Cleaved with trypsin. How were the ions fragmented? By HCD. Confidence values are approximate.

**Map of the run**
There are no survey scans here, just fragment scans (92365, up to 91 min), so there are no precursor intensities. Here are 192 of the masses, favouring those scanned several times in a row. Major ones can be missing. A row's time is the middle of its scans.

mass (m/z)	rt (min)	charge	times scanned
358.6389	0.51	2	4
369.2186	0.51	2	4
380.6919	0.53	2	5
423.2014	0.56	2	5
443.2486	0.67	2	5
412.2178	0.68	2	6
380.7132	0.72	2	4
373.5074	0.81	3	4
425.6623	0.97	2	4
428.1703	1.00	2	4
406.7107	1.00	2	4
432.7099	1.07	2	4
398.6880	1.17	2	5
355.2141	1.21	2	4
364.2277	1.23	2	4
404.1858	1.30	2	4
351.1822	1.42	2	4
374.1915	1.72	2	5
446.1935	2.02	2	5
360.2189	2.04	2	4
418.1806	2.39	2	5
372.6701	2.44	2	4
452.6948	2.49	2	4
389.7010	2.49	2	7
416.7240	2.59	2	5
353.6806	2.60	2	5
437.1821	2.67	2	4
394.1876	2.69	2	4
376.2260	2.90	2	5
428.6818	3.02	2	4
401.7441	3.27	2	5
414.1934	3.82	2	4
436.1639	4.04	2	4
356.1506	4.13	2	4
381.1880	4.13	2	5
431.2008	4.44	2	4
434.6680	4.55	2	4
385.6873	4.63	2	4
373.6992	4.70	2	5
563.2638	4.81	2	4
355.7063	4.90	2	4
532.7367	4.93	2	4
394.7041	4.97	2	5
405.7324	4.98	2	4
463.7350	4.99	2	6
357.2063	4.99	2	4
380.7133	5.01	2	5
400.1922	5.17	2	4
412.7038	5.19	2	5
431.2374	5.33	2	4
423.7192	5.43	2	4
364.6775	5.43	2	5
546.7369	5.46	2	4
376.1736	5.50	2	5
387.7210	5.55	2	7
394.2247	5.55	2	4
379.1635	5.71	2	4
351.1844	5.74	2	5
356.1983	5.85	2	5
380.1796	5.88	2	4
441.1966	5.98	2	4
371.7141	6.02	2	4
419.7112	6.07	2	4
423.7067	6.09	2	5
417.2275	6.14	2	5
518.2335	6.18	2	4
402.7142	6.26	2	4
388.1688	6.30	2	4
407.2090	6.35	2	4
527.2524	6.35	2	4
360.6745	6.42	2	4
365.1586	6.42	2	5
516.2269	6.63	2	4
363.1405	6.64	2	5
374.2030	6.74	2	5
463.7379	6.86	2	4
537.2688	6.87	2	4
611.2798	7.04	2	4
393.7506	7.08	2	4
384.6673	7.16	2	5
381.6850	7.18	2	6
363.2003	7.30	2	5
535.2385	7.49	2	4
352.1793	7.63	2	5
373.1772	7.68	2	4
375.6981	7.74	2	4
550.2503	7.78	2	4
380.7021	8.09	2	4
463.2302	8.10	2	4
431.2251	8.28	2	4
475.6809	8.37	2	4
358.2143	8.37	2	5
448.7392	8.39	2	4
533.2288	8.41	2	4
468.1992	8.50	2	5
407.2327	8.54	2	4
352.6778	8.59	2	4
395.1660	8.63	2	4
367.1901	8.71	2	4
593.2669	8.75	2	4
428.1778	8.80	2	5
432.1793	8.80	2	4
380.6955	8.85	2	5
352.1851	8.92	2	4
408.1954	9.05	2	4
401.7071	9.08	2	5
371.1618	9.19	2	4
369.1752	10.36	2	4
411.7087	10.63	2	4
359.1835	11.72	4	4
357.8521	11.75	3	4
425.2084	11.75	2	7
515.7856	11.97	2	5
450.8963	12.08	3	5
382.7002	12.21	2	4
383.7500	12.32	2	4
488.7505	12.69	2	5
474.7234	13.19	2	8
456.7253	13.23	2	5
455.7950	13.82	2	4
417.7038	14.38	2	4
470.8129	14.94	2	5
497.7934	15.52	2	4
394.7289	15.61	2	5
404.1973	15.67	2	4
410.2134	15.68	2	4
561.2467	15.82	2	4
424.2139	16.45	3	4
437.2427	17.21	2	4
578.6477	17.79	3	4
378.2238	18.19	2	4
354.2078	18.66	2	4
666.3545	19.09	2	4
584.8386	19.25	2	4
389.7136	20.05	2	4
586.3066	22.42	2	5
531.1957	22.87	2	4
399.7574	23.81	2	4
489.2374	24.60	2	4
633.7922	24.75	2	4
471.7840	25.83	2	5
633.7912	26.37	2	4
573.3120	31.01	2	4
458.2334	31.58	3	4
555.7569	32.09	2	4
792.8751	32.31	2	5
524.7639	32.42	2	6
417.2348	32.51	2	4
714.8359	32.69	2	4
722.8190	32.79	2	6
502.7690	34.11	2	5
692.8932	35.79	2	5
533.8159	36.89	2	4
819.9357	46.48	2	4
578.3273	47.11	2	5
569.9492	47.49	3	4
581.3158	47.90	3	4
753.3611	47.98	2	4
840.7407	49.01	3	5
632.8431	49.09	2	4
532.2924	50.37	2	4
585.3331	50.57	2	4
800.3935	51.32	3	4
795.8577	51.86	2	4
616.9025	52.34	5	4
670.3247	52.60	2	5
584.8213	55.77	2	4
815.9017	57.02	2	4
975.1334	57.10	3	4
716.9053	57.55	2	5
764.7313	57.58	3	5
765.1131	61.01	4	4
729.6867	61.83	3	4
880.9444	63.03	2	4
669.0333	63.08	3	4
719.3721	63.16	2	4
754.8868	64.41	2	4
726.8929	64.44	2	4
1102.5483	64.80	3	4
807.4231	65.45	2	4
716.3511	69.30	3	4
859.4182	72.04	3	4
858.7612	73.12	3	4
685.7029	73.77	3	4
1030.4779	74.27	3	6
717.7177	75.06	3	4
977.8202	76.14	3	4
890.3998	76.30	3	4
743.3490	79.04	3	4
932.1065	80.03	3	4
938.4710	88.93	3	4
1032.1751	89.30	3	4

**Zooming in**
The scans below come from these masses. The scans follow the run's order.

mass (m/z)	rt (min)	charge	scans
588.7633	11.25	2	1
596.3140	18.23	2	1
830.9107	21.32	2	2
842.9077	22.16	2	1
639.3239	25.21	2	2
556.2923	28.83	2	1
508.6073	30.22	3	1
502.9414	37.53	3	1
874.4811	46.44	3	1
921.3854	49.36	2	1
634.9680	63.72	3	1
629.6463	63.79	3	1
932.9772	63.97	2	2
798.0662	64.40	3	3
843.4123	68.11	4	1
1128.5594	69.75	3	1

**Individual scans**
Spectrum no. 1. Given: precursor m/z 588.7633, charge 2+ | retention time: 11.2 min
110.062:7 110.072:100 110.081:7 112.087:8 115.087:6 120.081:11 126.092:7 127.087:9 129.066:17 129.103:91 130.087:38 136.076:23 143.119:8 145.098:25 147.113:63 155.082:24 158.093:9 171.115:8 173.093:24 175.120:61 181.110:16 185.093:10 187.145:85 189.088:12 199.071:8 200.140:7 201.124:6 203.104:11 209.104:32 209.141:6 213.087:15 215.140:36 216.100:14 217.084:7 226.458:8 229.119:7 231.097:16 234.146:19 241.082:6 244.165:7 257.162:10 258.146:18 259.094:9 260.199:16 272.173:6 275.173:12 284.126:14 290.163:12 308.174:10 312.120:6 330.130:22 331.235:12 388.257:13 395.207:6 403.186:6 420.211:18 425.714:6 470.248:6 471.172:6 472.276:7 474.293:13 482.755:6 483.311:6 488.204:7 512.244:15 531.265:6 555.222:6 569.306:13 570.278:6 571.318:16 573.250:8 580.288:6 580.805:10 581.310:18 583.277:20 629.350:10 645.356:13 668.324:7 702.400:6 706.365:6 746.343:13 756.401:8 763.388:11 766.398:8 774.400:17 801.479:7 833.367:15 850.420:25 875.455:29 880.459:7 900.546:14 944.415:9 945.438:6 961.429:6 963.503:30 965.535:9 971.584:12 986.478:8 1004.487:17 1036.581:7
What each peak is:
129.103 y1-18
130.087 y1-17
136.076 imm. Y
147.113 y1
199.071 b2-17
216.100 b2
234.146 y2
403.186 y4-17
420.211 y4
583.277 y5
746.343 y6
833.367 y7
944.415 y8-17
961.429 y8
Potential peptides:
- TNQSYYGESK | almost certain
Looks chimeric with: TILSGHVEGHK (2+, m/z 589.32): b2 215.140, b5 472.276, y5 569.306, y6 706.365, y7 763.388, y8 850.420, y9 963.503

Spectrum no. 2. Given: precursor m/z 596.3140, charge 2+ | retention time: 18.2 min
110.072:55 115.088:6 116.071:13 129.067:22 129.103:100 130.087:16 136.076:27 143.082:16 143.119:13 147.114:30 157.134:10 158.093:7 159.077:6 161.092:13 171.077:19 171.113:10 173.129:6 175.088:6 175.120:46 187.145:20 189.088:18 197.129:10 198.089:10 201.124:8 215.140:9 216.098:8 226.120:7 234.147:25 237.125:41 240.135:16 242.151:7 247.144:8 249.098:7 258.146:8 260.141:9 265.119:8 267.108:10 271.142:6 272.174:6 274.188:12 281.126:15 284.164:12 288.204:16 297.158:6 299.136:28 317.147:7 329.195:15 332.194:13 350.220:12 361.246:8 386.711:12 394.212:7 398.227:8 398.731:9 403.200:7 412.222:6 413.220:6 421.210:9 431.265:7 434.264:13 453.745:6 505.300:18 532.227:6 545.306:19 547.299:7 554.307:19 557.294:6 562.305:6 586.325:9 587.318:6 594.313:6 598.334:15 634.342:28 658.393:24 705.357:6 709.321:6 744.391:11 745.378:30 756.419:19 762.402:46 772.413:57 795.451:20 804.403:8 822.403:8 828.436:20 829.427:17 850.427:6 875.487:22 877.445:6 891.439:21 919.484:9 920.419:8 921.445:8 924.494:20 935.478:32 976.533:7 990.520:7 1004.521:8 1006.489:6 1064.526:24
What each peak is:
129.067 b2
129.103 y1-18
130.087 y1-17
147.114 y1
198.089 b3-18
216.098 b3
234.147 y2
299.136 b4-18
317.147 b4
412.222 b5-18
434.264 y4
505.300 y5
587.318 precursor-18(2+)
634.342 y6
744.391 y7-18
745.378 y7-17
762.402 y7
875.487 y8
976.533 y9
Potential peptides:
- AGSTIQEASISK | almost certain
Looks chimeric with: TYEHIQELR (2+, m/z 594.80): y1 175.120, b2 265.119, y2 288.204, y4 545.306, y5 658.393, y6 795.451, y7 924.494

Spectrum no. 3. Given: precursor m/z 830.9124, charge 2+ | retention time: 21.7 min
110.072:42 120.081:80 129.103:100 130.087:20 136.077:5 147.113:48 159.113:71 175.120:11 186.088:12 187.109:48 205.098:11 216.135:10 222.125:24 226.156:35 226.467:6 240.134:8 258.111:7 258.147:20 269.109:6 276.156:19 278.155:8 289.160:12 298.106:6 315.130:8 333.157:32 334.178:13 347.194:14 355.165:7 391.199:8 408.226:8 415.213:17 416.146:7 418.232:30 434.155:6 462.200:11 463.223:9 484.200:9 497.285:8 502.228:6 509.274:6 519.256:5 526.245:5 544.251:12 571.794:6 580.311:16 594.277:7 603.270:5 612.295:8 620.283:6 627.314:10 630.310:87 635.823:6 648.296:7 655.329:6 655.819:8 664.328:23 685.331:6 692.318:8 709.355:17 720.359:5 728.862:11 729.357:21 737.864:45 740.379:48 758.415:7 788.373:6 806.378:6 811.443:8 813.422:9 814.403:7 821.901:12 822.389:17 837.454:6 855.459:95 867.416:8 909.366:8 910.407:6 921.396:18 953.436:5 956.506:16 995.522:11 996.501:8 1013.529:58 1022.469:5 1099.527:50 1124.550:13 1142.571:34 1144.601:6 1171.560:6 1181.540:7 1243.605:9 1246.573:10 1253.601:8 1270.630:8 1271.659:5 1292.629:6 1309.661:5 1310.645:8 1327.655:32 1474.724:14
What each peak is:
120.081 imm. F
129.103 y1-18
130.087 y1-17
147.113 y1
159.113 a2
186.088 int GQ
187.109 b2
205.098 int FG
226.156 int PK
258.111 int QE
258.147 y2-18
276.156 y2
315.130 int GQE
333.157 int FGQ
334.178 b3
347.194 y3
355.165 int PDAA
391.199 b4
418.232 y4
462.200 int FGQE
502.228 b5-17
509.274 int PKPDA
519.256 b5
571.794 y11(2+)
580.311 int PKPDAA
612.295 y6-18
627.314 y12-17(2+)
630.310 y6
635.823 y12(2+)
648.296 b6
655.329 y13-18(2+)
655.819 y13-17(2+)
664.328 y13(2+)
728.862 y14-18(2+)
729.357 y14-17(2+)
737.864 y14(2+)
758.415 y7
806.378 b8
821.901 precursor-18(2+)
837.454 y8-18
855.459 y8
956.506 y9
995.522 y10-18
996.501 y10-17
1013.529 y10
1124.550 y11-18
1142.571 y11
1243.605 b12
1253.601 y12-17
1270.630 y12
1309.661 y13-18
1310.645 y13-17
1327.655 y13
1474.724 y14
Potential peptides:
- SVFGQEGTPKPDAAEK | almost certain

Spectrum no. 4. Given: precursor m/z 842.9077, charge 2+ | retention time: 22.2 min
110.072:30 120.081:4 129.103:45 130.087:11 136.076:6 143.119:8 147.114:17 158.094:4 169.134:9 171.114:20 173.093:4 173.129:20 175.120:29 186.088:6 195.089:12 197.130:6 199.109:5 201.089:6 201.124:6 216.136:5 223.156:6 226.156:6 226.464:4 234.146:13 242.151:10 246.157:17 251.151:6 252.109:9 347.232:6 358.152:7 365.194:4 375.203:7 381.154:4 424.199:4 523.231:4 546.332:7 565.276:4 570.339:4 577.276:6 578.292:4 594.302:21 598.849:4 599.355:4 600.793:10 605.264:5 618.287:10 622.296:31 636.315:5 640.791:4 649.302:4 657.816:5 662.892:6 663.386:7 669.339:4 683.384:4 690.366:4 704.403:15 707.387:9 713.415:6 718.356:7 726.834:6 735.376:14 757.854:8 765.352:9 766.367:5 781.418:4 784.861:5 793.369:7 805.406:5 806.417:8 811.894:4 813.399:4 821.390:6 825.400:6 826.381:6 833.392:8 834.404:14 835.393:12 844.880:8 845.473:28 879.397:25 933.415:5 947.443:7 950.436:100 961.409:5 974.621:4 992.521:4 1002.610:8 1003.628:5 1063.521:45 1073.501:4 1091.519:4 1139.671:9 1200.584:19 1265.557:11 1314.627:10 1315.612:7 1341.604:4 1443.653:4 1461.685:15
What each peak is:
110.072 imm. H
120.081 imm. F
143.119 a2
158.094 y1-17
171.114 b2
173.093 int AE-28
175.120 y1
186.088 int AN
201.089 int AE
223.156 int HI-28
242.151 b3
246.157 y2
251.151 int HI
252.109 int NH
365.194 int NHI
375.203 y3
381.154 int ENH
594.302 a6
600.793 y10(2+)
605.264 b6-17
618.287 y5
622.296 b6
649.302 y11-17(2+)
657.816 y11(2+)
707.387 a7
718.356 b7-17
735.376 b7
757.854 y13(2+)
765.352 y6
784.861 y14-17(2+)
793.369 y14(2+)
806.417 b8
879.397 y7
933.415 y8-17
950.436 y8
1063.521 y9
1200.584 y10
1314.627 y11
1443.653 y12
Potential peptides:
- VAAENHIANFNEEAR | almost certain

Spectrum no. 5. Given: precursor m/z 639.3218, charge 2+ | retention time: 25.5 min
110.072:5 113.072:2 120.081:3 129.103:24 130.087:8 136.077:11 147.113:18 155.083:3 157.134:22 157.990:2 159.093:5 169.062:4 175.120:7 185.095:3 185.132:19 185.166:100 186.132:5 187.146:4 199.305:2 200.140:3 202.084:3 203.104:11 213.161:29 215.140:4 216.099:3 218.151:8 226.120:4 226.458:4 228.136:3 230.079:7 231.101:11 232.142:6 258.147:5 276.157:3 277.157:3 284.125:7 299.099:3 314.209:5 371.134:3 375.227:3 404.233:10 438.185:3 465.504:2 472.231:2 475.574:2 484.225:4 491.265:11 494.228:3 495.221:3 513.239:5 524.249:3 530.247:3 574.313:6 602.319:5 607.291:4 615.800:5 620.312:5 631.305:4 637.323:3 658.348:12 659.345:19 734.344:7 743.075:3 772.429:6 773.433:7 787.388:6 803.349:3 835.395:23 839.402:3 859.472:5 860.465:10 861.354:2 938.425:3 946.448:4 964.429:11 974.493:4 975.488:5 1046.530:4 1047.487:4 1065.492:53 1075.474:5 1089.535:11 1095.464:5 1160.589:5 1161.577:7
What each peak is:
129.103 y1-18
130.087 y1-17
147.113 y1
159.093 imm. W
185.166 a2
187.146 int IT-28
200.140 y2-18
203.104 int TE-28
213.161 b2
215.140 int IT
216.099 int TN
218.151 y2
231.101 int TE
314.209 b3
404.233 y3
491.265 y4
524.249 y9-18(2+)
620.312 y5
658.348 b6
734.344 y6
787.388 b7
835.395 y7
1047.487 y9-18
1065.492 y9
Potential peptides:
- VITETNESWAK | almost certain

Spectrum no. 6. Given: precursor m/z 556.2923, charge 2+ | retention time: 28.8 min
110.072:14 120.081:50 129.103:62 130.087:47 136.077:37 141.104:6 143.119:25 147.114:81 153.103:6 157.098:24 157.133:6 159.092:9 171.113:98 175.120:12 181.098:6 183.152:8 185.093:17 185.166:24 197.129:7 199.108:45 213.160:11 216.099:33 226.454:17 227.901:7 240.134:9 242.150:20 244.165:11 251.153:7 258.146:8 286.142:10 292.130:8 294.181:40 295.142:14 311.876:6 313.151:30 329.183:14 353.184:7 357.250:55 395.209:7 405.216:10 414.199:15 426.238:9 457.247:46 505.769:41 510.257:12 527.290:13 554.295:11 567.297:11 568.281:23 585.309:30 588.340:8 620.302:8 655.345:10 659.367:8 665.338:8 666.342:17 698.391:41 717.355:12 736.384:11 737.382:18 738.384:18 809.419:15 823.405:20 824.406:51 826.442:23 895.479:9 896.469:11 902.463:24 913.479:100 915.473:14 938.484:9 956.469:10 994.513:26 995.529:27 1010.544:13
What each peak is:
120.081 imm. F
129.103 y1-18
130.087 y1-17
136.077 imm. Y
147.114 y1
157.098 int PS-28
171.113 a2
181.098 b2-18
185.093 int PS
199.108 b2
216.099 int SQ
242.150 int QI
258.146 a3
286.142 b3
292.130 int QY
294.181 y2
295.142 int PSQ-18
313.151 int PSQ
329.183 int SQI
405.216 y6-17(2+)
414.199 b4
426.238 int PSQI
457.247 y3
505.769 y8(2+)
510.257 b5-17
527.290 b5
554.295 int PSQIQ
567.297 y4-18
568.281 y4-17
585.309 y4
655.345 b6
698.391 y5
809.419 y6-17
826.442 y6
895.479 y7-18
896.469 y7-17
913.479 y7
1010.544 y8
Potential peptides:
- TPSQIQYFK | almost certain

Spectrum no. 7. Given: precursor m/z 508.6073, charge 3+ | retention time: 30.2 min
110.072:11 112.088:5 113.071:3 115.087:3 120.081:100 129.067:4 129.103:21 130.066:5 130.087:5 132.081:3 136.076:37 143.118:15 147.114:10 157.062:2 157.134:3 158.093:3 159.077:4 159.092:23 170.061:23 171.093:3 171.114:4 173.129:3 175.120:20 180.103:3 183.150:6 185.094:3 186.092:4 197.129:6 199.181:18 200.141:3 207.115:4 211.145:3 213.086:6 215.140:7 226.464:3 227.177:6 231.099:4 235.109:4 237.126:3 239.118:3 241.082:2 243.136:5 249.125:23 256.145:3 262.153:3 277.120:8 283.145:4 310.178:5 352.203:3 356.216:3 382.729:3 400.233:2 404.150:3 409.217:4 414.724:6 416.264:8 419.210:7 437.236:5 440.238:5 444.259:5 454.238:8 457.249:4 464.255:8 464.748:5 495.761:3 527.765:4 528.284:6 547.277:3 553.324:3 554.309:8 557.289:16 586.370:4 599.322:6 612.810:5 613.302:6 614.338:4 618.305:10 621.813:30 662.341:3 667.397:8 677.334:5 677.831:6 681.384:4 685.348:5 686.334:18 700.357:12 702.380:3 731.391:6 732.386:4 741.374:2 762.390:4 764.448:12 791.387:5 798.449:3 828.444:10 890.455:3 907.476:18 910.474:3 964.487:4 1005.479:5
What each peak is:
110.072 imm. H
112.088 imm. R-17
158.093 y1-17
175.120 y1
199.181 a2
227.177 b2
356.216 b3
440.238 y3
454.238 y7(2+)
495.761 y8-64(2+)
527.765 y8(2+)
553.324 y4
681.384 y5
890.455 y7-17
907.476 y7
Potential peptides:
- ILEIM(ox)PEQIHQR as its M+1 isotope | highly likely

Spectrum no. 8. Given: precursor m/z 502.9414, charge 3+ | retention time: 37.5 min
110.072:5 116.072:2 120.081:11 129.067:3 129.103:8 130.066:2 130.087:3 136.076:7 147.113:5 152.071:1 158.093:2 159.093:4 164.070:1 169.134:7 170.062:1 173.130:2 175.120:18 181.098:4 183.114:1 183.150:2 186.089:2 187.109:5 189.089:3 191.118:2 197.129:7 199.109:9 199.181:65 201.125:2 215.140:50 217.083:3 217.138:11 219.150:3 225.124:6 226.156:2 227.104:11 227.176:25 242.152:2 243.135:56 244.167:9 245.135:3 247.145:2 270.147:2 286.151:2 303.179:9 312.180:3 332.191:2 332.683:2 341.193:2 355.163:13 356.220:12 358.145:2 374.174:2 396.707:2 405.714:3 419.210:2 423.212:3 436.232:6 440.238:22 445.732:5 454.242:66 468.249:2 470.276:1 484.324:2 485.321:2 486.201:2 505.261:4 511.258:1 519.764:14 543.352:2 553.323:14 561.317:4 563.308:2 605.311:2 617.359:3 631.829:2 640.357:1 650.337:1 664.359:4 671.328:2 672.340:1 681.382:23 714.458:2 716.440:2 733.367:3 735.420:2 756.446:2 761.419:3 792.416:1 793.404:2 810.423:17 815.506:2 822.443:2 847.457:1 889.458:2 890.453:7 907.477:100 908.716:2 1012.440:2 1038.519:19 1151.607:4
What each peak is:
110.072 imm. H
158.093 y1-17
175.120 y1
199.109 int PE-28
199.181 a2
215.140 int LE-28
217.138 int IM-28
225.124 int LE-18
227.104 int PE
227.176 b2
242.152 int QI
243.135 int LE
245.135 int IM
286.151 y2-17
303.179 y2
332.683 y5-17(2+)
341.193 y5(2+)
355.163 int PEQ
356.220 b3
358.145 int MPE
374.174 int EIM
396.707 y6-18(2+)
405.714 y6(2+)
423.212 y3-17
440.238 y3
445.732 y7-17(2+)
454.242 y7(2+)
468.249 int PEQI
486.201 int MPEQ
519.764 y8(2+)
553.323 y4
605.311 int PEQIH
664.359 y5-17
681.382 y5
733.367 int PEQIHQ
792.416 y6-18
793.404 y6-17
810.423 y6
890.453 y7-17
907.477 y7
1038.519 y8
1151.607 y9
Potential peptides:
- ILEIMPEQIHQR | almost certain

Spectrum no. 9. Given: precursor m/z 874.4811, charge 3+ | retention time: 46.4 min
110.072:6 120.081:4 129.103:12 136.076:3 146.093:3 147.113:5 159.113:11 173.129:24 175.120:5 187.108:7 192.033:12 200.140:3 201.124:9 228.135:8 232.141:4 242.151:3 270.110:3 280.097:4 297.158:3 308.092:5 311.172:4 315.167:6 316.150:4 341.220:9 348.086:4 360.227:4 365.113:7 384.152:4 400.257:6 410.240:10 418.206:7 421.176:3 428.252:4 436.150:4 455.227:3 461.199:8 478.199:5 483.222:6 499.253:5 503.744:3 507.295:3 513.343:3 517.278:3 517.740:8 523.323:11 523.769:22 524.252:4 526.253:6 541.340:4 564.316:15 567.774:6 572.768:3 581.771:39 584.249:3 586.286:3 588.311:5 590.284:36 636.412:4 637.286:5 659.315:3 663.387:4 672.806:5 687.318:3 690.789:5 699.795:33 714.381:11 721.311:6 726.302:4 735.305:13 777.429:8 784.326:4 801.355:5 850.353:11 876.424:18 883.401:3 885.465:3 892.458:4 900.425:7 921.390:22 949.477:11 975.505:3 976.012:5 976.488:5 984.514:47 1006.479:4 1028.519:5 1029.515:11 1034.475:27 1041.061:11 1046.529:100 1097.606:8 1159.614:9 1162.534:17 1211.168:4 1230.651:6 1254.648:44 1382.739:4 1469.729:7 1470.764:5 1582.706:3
What each peak is:
173.129 a2
175.120 y1
201.124 b2
228.135 int GGI
232.141 y2
297.158 b4-18
315.167 b4
341.220 int GGIL
400.257 a5
410.240 b5-18
418.206 y4
428.252 b5
499.253 int PTTAQ
513.343 a6
517.278 y5
523.323 b6-18
541.340 b6
586.286 int PTTAQS
588.311 y6
636.412 b7-18
885.465 y18(2+)
975.505 y20-18(2+)
976.012 y20-18(2+) isotope
984.514 y20(2+)
1041.061 y21(2+)
1097.606 y22(2+)
1211.168 y25(2+)
1254.648 y13
1382.739 y14
Potential peptides:
- TVGGILLPTTAQSKPQGGEVVAVGEGR | almost certain

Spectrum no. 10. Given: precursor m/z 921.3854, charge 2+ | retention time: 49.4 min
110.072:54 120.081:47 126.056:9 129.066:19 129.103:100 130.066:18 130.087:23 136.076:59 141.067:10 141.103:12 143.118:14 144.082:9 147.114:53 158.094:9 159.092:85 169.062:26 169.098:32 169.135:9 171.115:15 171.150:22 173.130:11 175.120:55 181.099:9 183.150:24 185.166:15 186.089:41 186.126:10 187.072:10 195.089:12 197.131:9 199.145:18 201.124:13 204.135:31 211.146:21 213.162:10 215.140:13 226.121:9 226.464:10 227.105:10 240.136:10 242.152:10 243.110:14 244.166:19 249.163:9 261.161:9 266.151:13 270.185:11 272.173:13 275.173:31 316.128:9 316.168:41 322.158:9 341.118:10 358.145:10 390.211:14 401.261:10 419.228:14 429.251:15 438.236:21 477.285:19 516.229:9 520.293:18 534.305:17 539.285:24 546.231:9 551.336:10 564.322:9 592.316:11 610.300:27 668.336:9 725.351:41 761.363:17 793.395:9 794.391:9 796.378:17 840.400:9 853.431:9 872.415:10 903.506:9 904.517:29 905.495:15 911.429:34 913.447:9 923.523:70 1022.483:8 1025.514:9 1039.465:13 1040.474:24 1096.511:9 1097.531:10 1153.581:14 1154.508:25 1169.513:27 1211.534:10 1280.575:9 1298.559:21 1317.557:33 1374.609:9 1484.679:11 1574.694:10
What each peak is:
129.103 y1-18
130.087 y1-17
136.076 imm. Y
147.114 y1
158.094 a2
159.092 imm. W
169.062 b2-17
186.089 b2
186.126 y2-18
204.135 y2
243.110 b3
275.173 y3
438.236 y4
539.285 y5
725.351 y7
911.429 y8
1040.474 y9
1169.513 y10
1298.559 y11
Potential peptides:
- GQGDWEEEWGETYAGK | almost certain

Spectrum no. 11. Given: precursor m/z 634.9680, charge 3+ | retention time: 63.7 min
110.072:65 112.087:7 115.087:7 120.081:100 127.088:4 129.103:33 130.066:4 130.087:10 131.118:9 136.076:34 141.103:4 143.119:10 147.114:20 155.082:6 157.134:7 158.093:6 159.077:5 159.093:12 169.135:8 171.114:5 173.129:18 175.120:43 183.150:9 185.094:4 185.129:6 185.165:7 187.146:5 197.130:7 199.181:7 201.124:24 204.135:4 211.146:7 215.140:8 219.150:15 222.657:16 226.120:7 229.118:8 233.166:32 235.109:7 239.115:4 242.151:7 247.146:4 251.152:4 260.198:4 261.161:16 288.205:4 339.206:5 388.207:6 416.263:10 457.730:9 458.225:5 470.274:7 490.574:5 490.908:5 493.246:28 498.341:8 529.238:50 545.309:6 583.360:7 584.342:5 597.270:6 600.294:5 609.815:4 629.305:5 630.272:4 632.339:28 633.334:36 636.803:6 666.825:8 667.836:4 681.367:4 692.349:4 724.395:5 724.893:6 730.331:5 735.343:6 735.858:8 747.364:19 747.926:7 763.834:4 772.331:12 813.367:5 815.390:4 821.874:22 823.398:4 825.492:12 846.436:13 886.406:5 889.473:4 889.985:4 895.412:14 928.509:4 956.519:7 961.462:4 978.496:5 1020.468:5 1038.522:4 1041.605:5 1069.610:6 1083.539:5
What each peak is:
112.087 imm. R-17
120.081 imm. F
136.076 imm. Y
158.093 y1-17
175.120 y1
233.166 a2
242.151 int GLA
261.161 b2
416.263 y4
545.309 y5
630.272 y11(2+)
632.339 y6
747.364 y7
763.834 y14-17(2+)
813.367 y15-17(2+)
821.874 y15(2+)
846.436 y8
886.406 y16-18(2+)
895.412 y16(2+)
Potential peptides:
- LFVGNLPYDVDSEGLAR with a calcium ion in place of two protons (+37.947 Da) (unlocalised) | highly likely

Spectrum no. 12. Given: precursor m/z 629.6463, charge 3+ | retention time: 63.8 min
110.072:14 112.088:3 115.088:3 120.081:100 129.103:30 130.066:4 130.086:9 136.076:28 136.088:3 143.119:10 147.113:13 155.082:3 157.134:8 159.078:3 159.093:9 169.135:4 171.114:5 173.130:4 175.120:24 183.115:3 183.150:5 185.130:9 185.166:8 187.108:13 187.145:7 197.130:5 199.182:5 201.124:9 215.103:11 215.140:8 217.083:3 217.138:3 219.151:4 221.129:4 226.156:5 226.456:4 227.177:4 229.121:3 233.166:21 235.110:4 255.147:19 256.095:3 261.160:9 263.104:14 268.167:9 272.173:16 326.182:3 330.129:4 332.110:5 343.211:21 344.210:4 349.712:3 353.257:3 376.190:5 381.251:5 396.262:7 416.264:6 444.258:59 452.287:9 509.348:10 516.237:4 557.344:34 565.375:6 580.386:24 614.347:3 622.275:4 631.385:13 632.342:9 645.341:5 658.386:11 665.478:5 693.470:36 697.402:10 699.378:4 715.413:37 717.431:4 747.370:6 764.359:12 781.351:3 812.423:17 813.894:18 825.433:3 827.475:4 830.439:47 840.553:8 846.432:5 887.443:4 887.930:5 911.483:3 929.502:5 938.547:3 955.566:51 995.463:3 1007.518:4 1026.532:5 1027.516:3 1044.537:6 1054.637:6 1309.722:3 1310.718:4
Against scan 11, the neutral mass is about 15.97 Da lighter. Shared peaks include scan 11's b2, y1, y4, y6, y7 and y8. Moved by the same mass, divided by the ion's charge: scan 11's y11(2+) to 622.275, y15(2+) to 813.894.
What each peak is:
112.088 imm. R-17
120.081 imm. F
136.076 imm. Y
175.120 y1
233.166 a2
261.160 b2
332.110 int DSE
416.264 y4
622.275 y11(2+)
632.342 y6
747.370 y7
764.359 y14(2+)
813.894 y15(2+)
846.432 y8
Potential peptides:
- LFVGNLPYDVDSEGLAR plus a sodium ion in place of a proton (+21.982 Da), site not determined | about even

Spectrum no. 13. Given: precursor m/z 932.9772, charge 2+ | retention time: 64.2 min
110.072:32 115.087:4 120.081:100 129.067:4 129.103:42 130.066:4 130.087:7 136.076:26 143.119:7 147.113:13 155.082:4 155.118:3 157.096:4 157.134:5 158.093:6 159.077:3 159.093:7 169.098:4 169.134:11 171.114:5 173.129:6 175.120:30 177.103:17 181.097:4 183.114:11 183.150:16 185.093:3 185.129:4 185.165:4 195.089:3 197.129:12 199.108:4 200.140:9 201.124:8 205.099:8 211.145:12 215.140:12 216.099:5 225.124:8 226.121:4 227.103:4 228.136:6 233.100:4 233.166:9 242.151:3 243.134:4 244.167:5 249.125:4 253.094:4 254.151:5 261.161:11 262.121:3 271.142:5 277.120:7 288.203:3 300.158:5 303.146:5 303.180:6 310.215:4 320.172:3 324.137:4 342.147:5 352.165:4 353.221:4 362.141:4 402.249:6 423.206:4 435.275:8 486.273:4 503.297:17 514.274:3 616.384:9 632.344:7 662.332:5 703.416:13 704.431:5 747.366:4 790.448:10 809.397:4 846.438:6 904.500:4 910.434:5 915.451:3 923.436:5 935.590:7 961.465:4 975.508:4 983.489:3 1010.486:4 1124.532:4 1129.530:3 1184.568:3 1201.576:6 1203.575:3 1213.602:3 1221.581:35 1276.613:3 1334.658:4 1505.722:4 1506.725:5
Compared with scan 11, this peptide measures about 37.94 Da lighter. Recurring here: scan 11's b2, y1, y6, y7 and y8.
What each peak is:
120.081 imm. F
136.076 imm. Y
158.093 y1-17
175.120 y1
233.166 a2
242.151 int GLA
261.161 b2
271.142 int VGN
300.158 int EGL
514.274 b5-17
632.344 y6
747.366 y7
846.438 y8
904.500 b8
961.465 y9
1124.532 y10
1203.575 y11-18
1221.581 y11
1334.658 y12
1505.722 y14
1506.725 b14
Potential peptides:
- LFVGNLPYDVDSEGLAR | highly likely

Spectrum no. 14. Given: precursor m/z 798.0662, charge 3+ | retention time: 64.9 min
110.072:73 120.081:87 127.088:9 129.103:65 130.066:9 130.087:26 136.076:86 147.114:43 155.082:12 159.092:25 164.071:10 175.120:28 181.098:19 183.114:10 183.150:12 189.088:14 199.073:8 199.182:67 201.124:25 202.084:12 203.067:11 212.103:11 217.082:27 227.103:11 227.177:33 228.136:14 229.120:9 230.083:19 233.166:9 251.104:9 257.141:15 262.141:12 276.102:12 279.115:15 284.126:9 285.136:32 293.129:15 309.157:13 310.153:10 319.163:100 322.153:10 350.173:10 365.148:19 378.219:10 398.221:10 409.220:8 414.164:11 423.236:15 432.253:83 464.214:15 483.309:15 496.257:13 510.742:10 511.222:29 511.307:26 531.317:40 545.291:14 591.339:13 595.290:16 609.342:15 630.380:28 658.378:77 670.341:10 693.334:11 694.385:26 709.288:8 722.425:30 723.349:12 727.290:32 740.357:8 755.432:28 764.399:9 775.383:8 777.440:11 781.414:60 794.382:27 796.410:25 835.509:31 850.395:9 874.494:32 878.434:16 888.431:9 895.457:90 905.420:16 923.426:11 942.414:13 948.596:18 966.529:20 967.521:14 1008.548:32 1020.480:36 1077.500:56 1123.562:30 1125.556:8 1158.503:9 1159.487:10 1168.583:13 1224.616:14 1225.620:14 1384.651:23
What each peak is:
110.072 imm. H
120.081 imm. F
129.103 y1-18
130.087 y1-17
136.076 imm. Y
147.114 y1
189.088 int DT-28
199.073 int DT-18
199.182 a2
201.124 int DL-28
202.084 int NS
203.067 int SD
212.103 int PN
217.082 int DT
227.177 b2
228.136 int LN
229.120 int DL
251.104 int SY
257.141 int FH-28
262.141 y2
285.136 int FH
309.157 int PPN
319.163 y3
350.173 int SYV
365.148 int NSY
378.219 b6(2+)
398.221 int LFH
414.164 int PNSD
432.253 y4
464.214 int NSYV
483.309 a4
496.257 y9-17(2+)
511.222 int PPNSD
511.307 b4
531.317 y5
545.291 int LFHF
630.380 a5
658.378 b5
694.385 y6
755.432 b6
764.399 y7-17
781.414 y7
878.434 y8-17
895.457 y8
966.529 b8
1008.548 y9
1123.562 y10
1168.583 b10
1224.616 y11
1225.620 y11 isotope
1384.651 b12
Potential peptides:
- LLFHFPPNSDTDLNSYVIGDK | almost certain

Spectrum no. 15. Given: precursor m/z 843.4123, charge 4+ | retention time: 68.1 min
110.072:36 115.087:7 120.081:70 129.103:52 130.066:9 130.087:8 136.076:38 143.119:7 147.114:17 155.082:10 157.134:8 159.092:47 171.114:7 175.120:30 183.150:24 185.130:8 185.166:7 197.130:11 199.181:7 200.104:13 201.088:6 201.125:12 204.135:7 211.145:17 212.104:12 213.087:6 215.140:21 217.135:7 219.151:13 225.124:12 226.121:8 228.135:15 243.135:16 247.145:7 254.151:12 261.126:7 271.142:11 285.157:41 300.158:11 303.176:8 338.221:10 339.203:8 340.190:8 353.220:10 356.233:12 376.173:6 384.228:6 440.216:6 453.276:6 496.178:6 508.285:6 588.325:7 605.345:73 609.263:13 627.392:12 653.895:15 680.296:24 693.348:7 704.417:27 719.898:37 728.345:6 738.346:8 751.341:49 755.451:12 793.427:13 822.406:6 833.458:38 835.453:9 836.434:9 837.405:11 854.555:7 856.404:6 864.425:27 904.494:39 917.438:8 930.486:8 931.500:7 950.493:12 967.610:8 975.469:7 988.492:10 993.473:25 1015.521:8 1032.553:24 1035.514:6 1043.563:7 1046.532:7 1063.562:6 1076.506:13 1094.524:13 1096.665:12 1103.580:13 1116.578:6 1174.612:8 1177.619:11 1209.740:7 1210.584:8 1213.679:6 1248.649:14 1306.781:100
What each peak is:
110.072 imm. H
120.081 imm. F
136.076 imm. Y
157.134 int LA-28
159.092 imm. W
175.120 y1
185.130 int LA
197.130 int VP
200.104 int QA
201.088 int AE
215.140 int EL-28
219.151 int FV-28
225.124 int EL-18
243.135 int EL
247.145 int FV
261.126 int PY
271.142 int QAA
300.158 int AEV
303.176 y5(2+)
376.173 b7(2+)
384.228 int LQAA
496.178 b4
508.285 y4
588.325 y5-17
605.345 y5
609.263 b5
680.296 b6
704.417 y6
751.341 b7
833.458 y7
836.434 a8
864.425 b8
904.494 y8
975.469 b9-18
993.473 b9
1015.521 y9-17
1032.553 y9
1076.506 b10-18
1094.524 b10
1103.580 y10
1174.612 y11
Potential peptides:
- HNDELAALETWDN(deam)GKPYLQAAQAEVPSFVR | more likely than not
- HNDELAALETWDNGKPYLQ(deam)AAQAEVPSFVR | less likely

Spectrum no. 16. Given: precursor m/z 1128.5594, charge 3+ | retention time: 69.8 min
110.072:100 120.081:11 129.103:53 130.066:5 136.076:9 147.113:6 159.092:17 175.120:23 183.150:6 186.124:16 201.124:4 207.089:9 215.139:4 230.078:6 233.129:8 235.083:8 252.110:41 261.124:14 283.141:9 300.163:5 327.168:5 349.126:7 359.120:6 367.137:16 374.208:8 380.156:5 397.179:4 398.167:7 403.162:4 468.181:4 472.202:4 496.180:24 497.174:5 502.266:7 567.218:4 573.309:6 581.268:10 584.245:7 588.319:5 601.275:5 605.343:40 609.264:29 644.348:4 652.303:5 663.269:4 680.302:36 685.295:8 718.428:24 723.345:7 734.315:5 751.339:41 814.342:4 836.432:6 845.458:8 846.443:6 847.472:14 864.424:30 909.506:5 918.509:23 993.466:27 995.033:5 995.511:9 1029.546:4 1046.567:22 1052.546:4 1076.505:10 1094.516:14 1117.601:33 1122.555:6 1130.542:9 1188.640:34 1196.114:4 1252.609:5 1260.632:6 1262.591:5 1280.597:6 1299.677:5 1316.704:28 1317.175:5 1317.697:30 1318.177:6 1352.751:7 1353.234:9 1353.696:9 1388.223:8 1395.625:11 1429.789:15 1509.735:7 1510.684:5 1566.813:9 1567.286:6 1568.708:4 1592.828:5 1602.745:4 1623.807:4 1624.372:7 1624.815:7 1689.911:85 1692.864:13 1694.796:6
What each peak is:
110.072 imm. H
120.081 imm. F
136.076 imm. Y
159.092 imm. W
175.120 y1
186.124 int GK
230.078 int ND
233.129 int PY-28
235.083 b2-17
252.110 b2
261.124 int PY
349.126 b3-18
359.120 int NDE
367.137 b3
374.208 int PYL
403.162 int TWD
496.180 b4
502.266 int PYLQ
573.309 int PYLQA
581.268 a5
588.319 y5-17
605.343 y5
609.264 b5
652.303 a6
663.269 b6-17
680.302 b6
723.345 a7
734.315 b7-17
751.339 b7
836.432 a8
845.458 y15(2+)
847.472 y7
864.424 b8
909.506 y16(2+)
918.509 y8
993.466 b9
995.033 y18(2+)
1029.546 y9-17
1046.567 y9
1052.546 y19(2+)
1076.505 b10-18
1094.516 b10
1117.601 y10
1122.555 precursor-18(3+)
1188.640 y11
1196.114 y21(2+)
1260.632 y22(2+)
1262.591 b11-18
1280.597 b11
1299.677 y12-17
1316.704 y12
1317.175 y23(2+)
1317.697 y12 isotope
1388.223 y25(2+)
1395.625 b12
1429.789 y13
1623.807 y29(2+)
1689.911 y15
1694.796 b15
Potential peptides:
- HNDELAALETWDNGKPYLQAAQAE(me)VPSFVR | less likely
- HNDEIAALETWDNGKPYLQAAQAE(me)VPSFVR | less likely
The sequence fits with Ile and with Leu.

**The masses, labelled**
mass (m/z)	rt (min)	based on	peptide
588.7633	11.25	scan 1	TNQSYYGESK
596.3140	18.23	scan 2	AGSTIQEASISK
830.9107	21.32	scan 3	SVFGQEGTPKPDAAEK
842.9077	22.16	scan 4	VAAENHIANFNEEAR
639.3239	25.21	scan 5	VITETNESWAK
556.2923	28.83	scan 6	TPSQIQYFK
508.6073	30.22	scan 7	ILEIM(ox)PEQIHQR as its M+1 isotope
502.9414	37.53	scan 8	ILEIMPEQIHQR
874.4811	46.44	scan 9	TVGGILLPTTAQSKPQGGEVVAVGEGR
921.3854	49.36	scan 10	GQGDWEEEWGETYAGK
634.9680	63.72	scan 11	LFVGNLPYDVDSEGLAR plus a calcium ion in place of two protons (+37.947 Da), site not determined
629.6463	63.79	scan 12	LFVGNLPYDVDSEGLAR with a sodium ion in place of a proton (+21.982 Da) (unlocalised) (uncertain)
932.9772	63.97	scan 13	LFVGNLPYDVDSEGLAR
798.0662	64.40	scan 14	LLFHFPPNSDTDLNSYVIGDK
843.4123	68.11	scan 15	HNDELAALETWDN(deam)GKPYLQAAQAEVPSFVR (uncertain)
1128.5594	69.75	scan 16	HNDELAALETWDNGKPYLQAAQAE(me)VPSFVR (only a guess)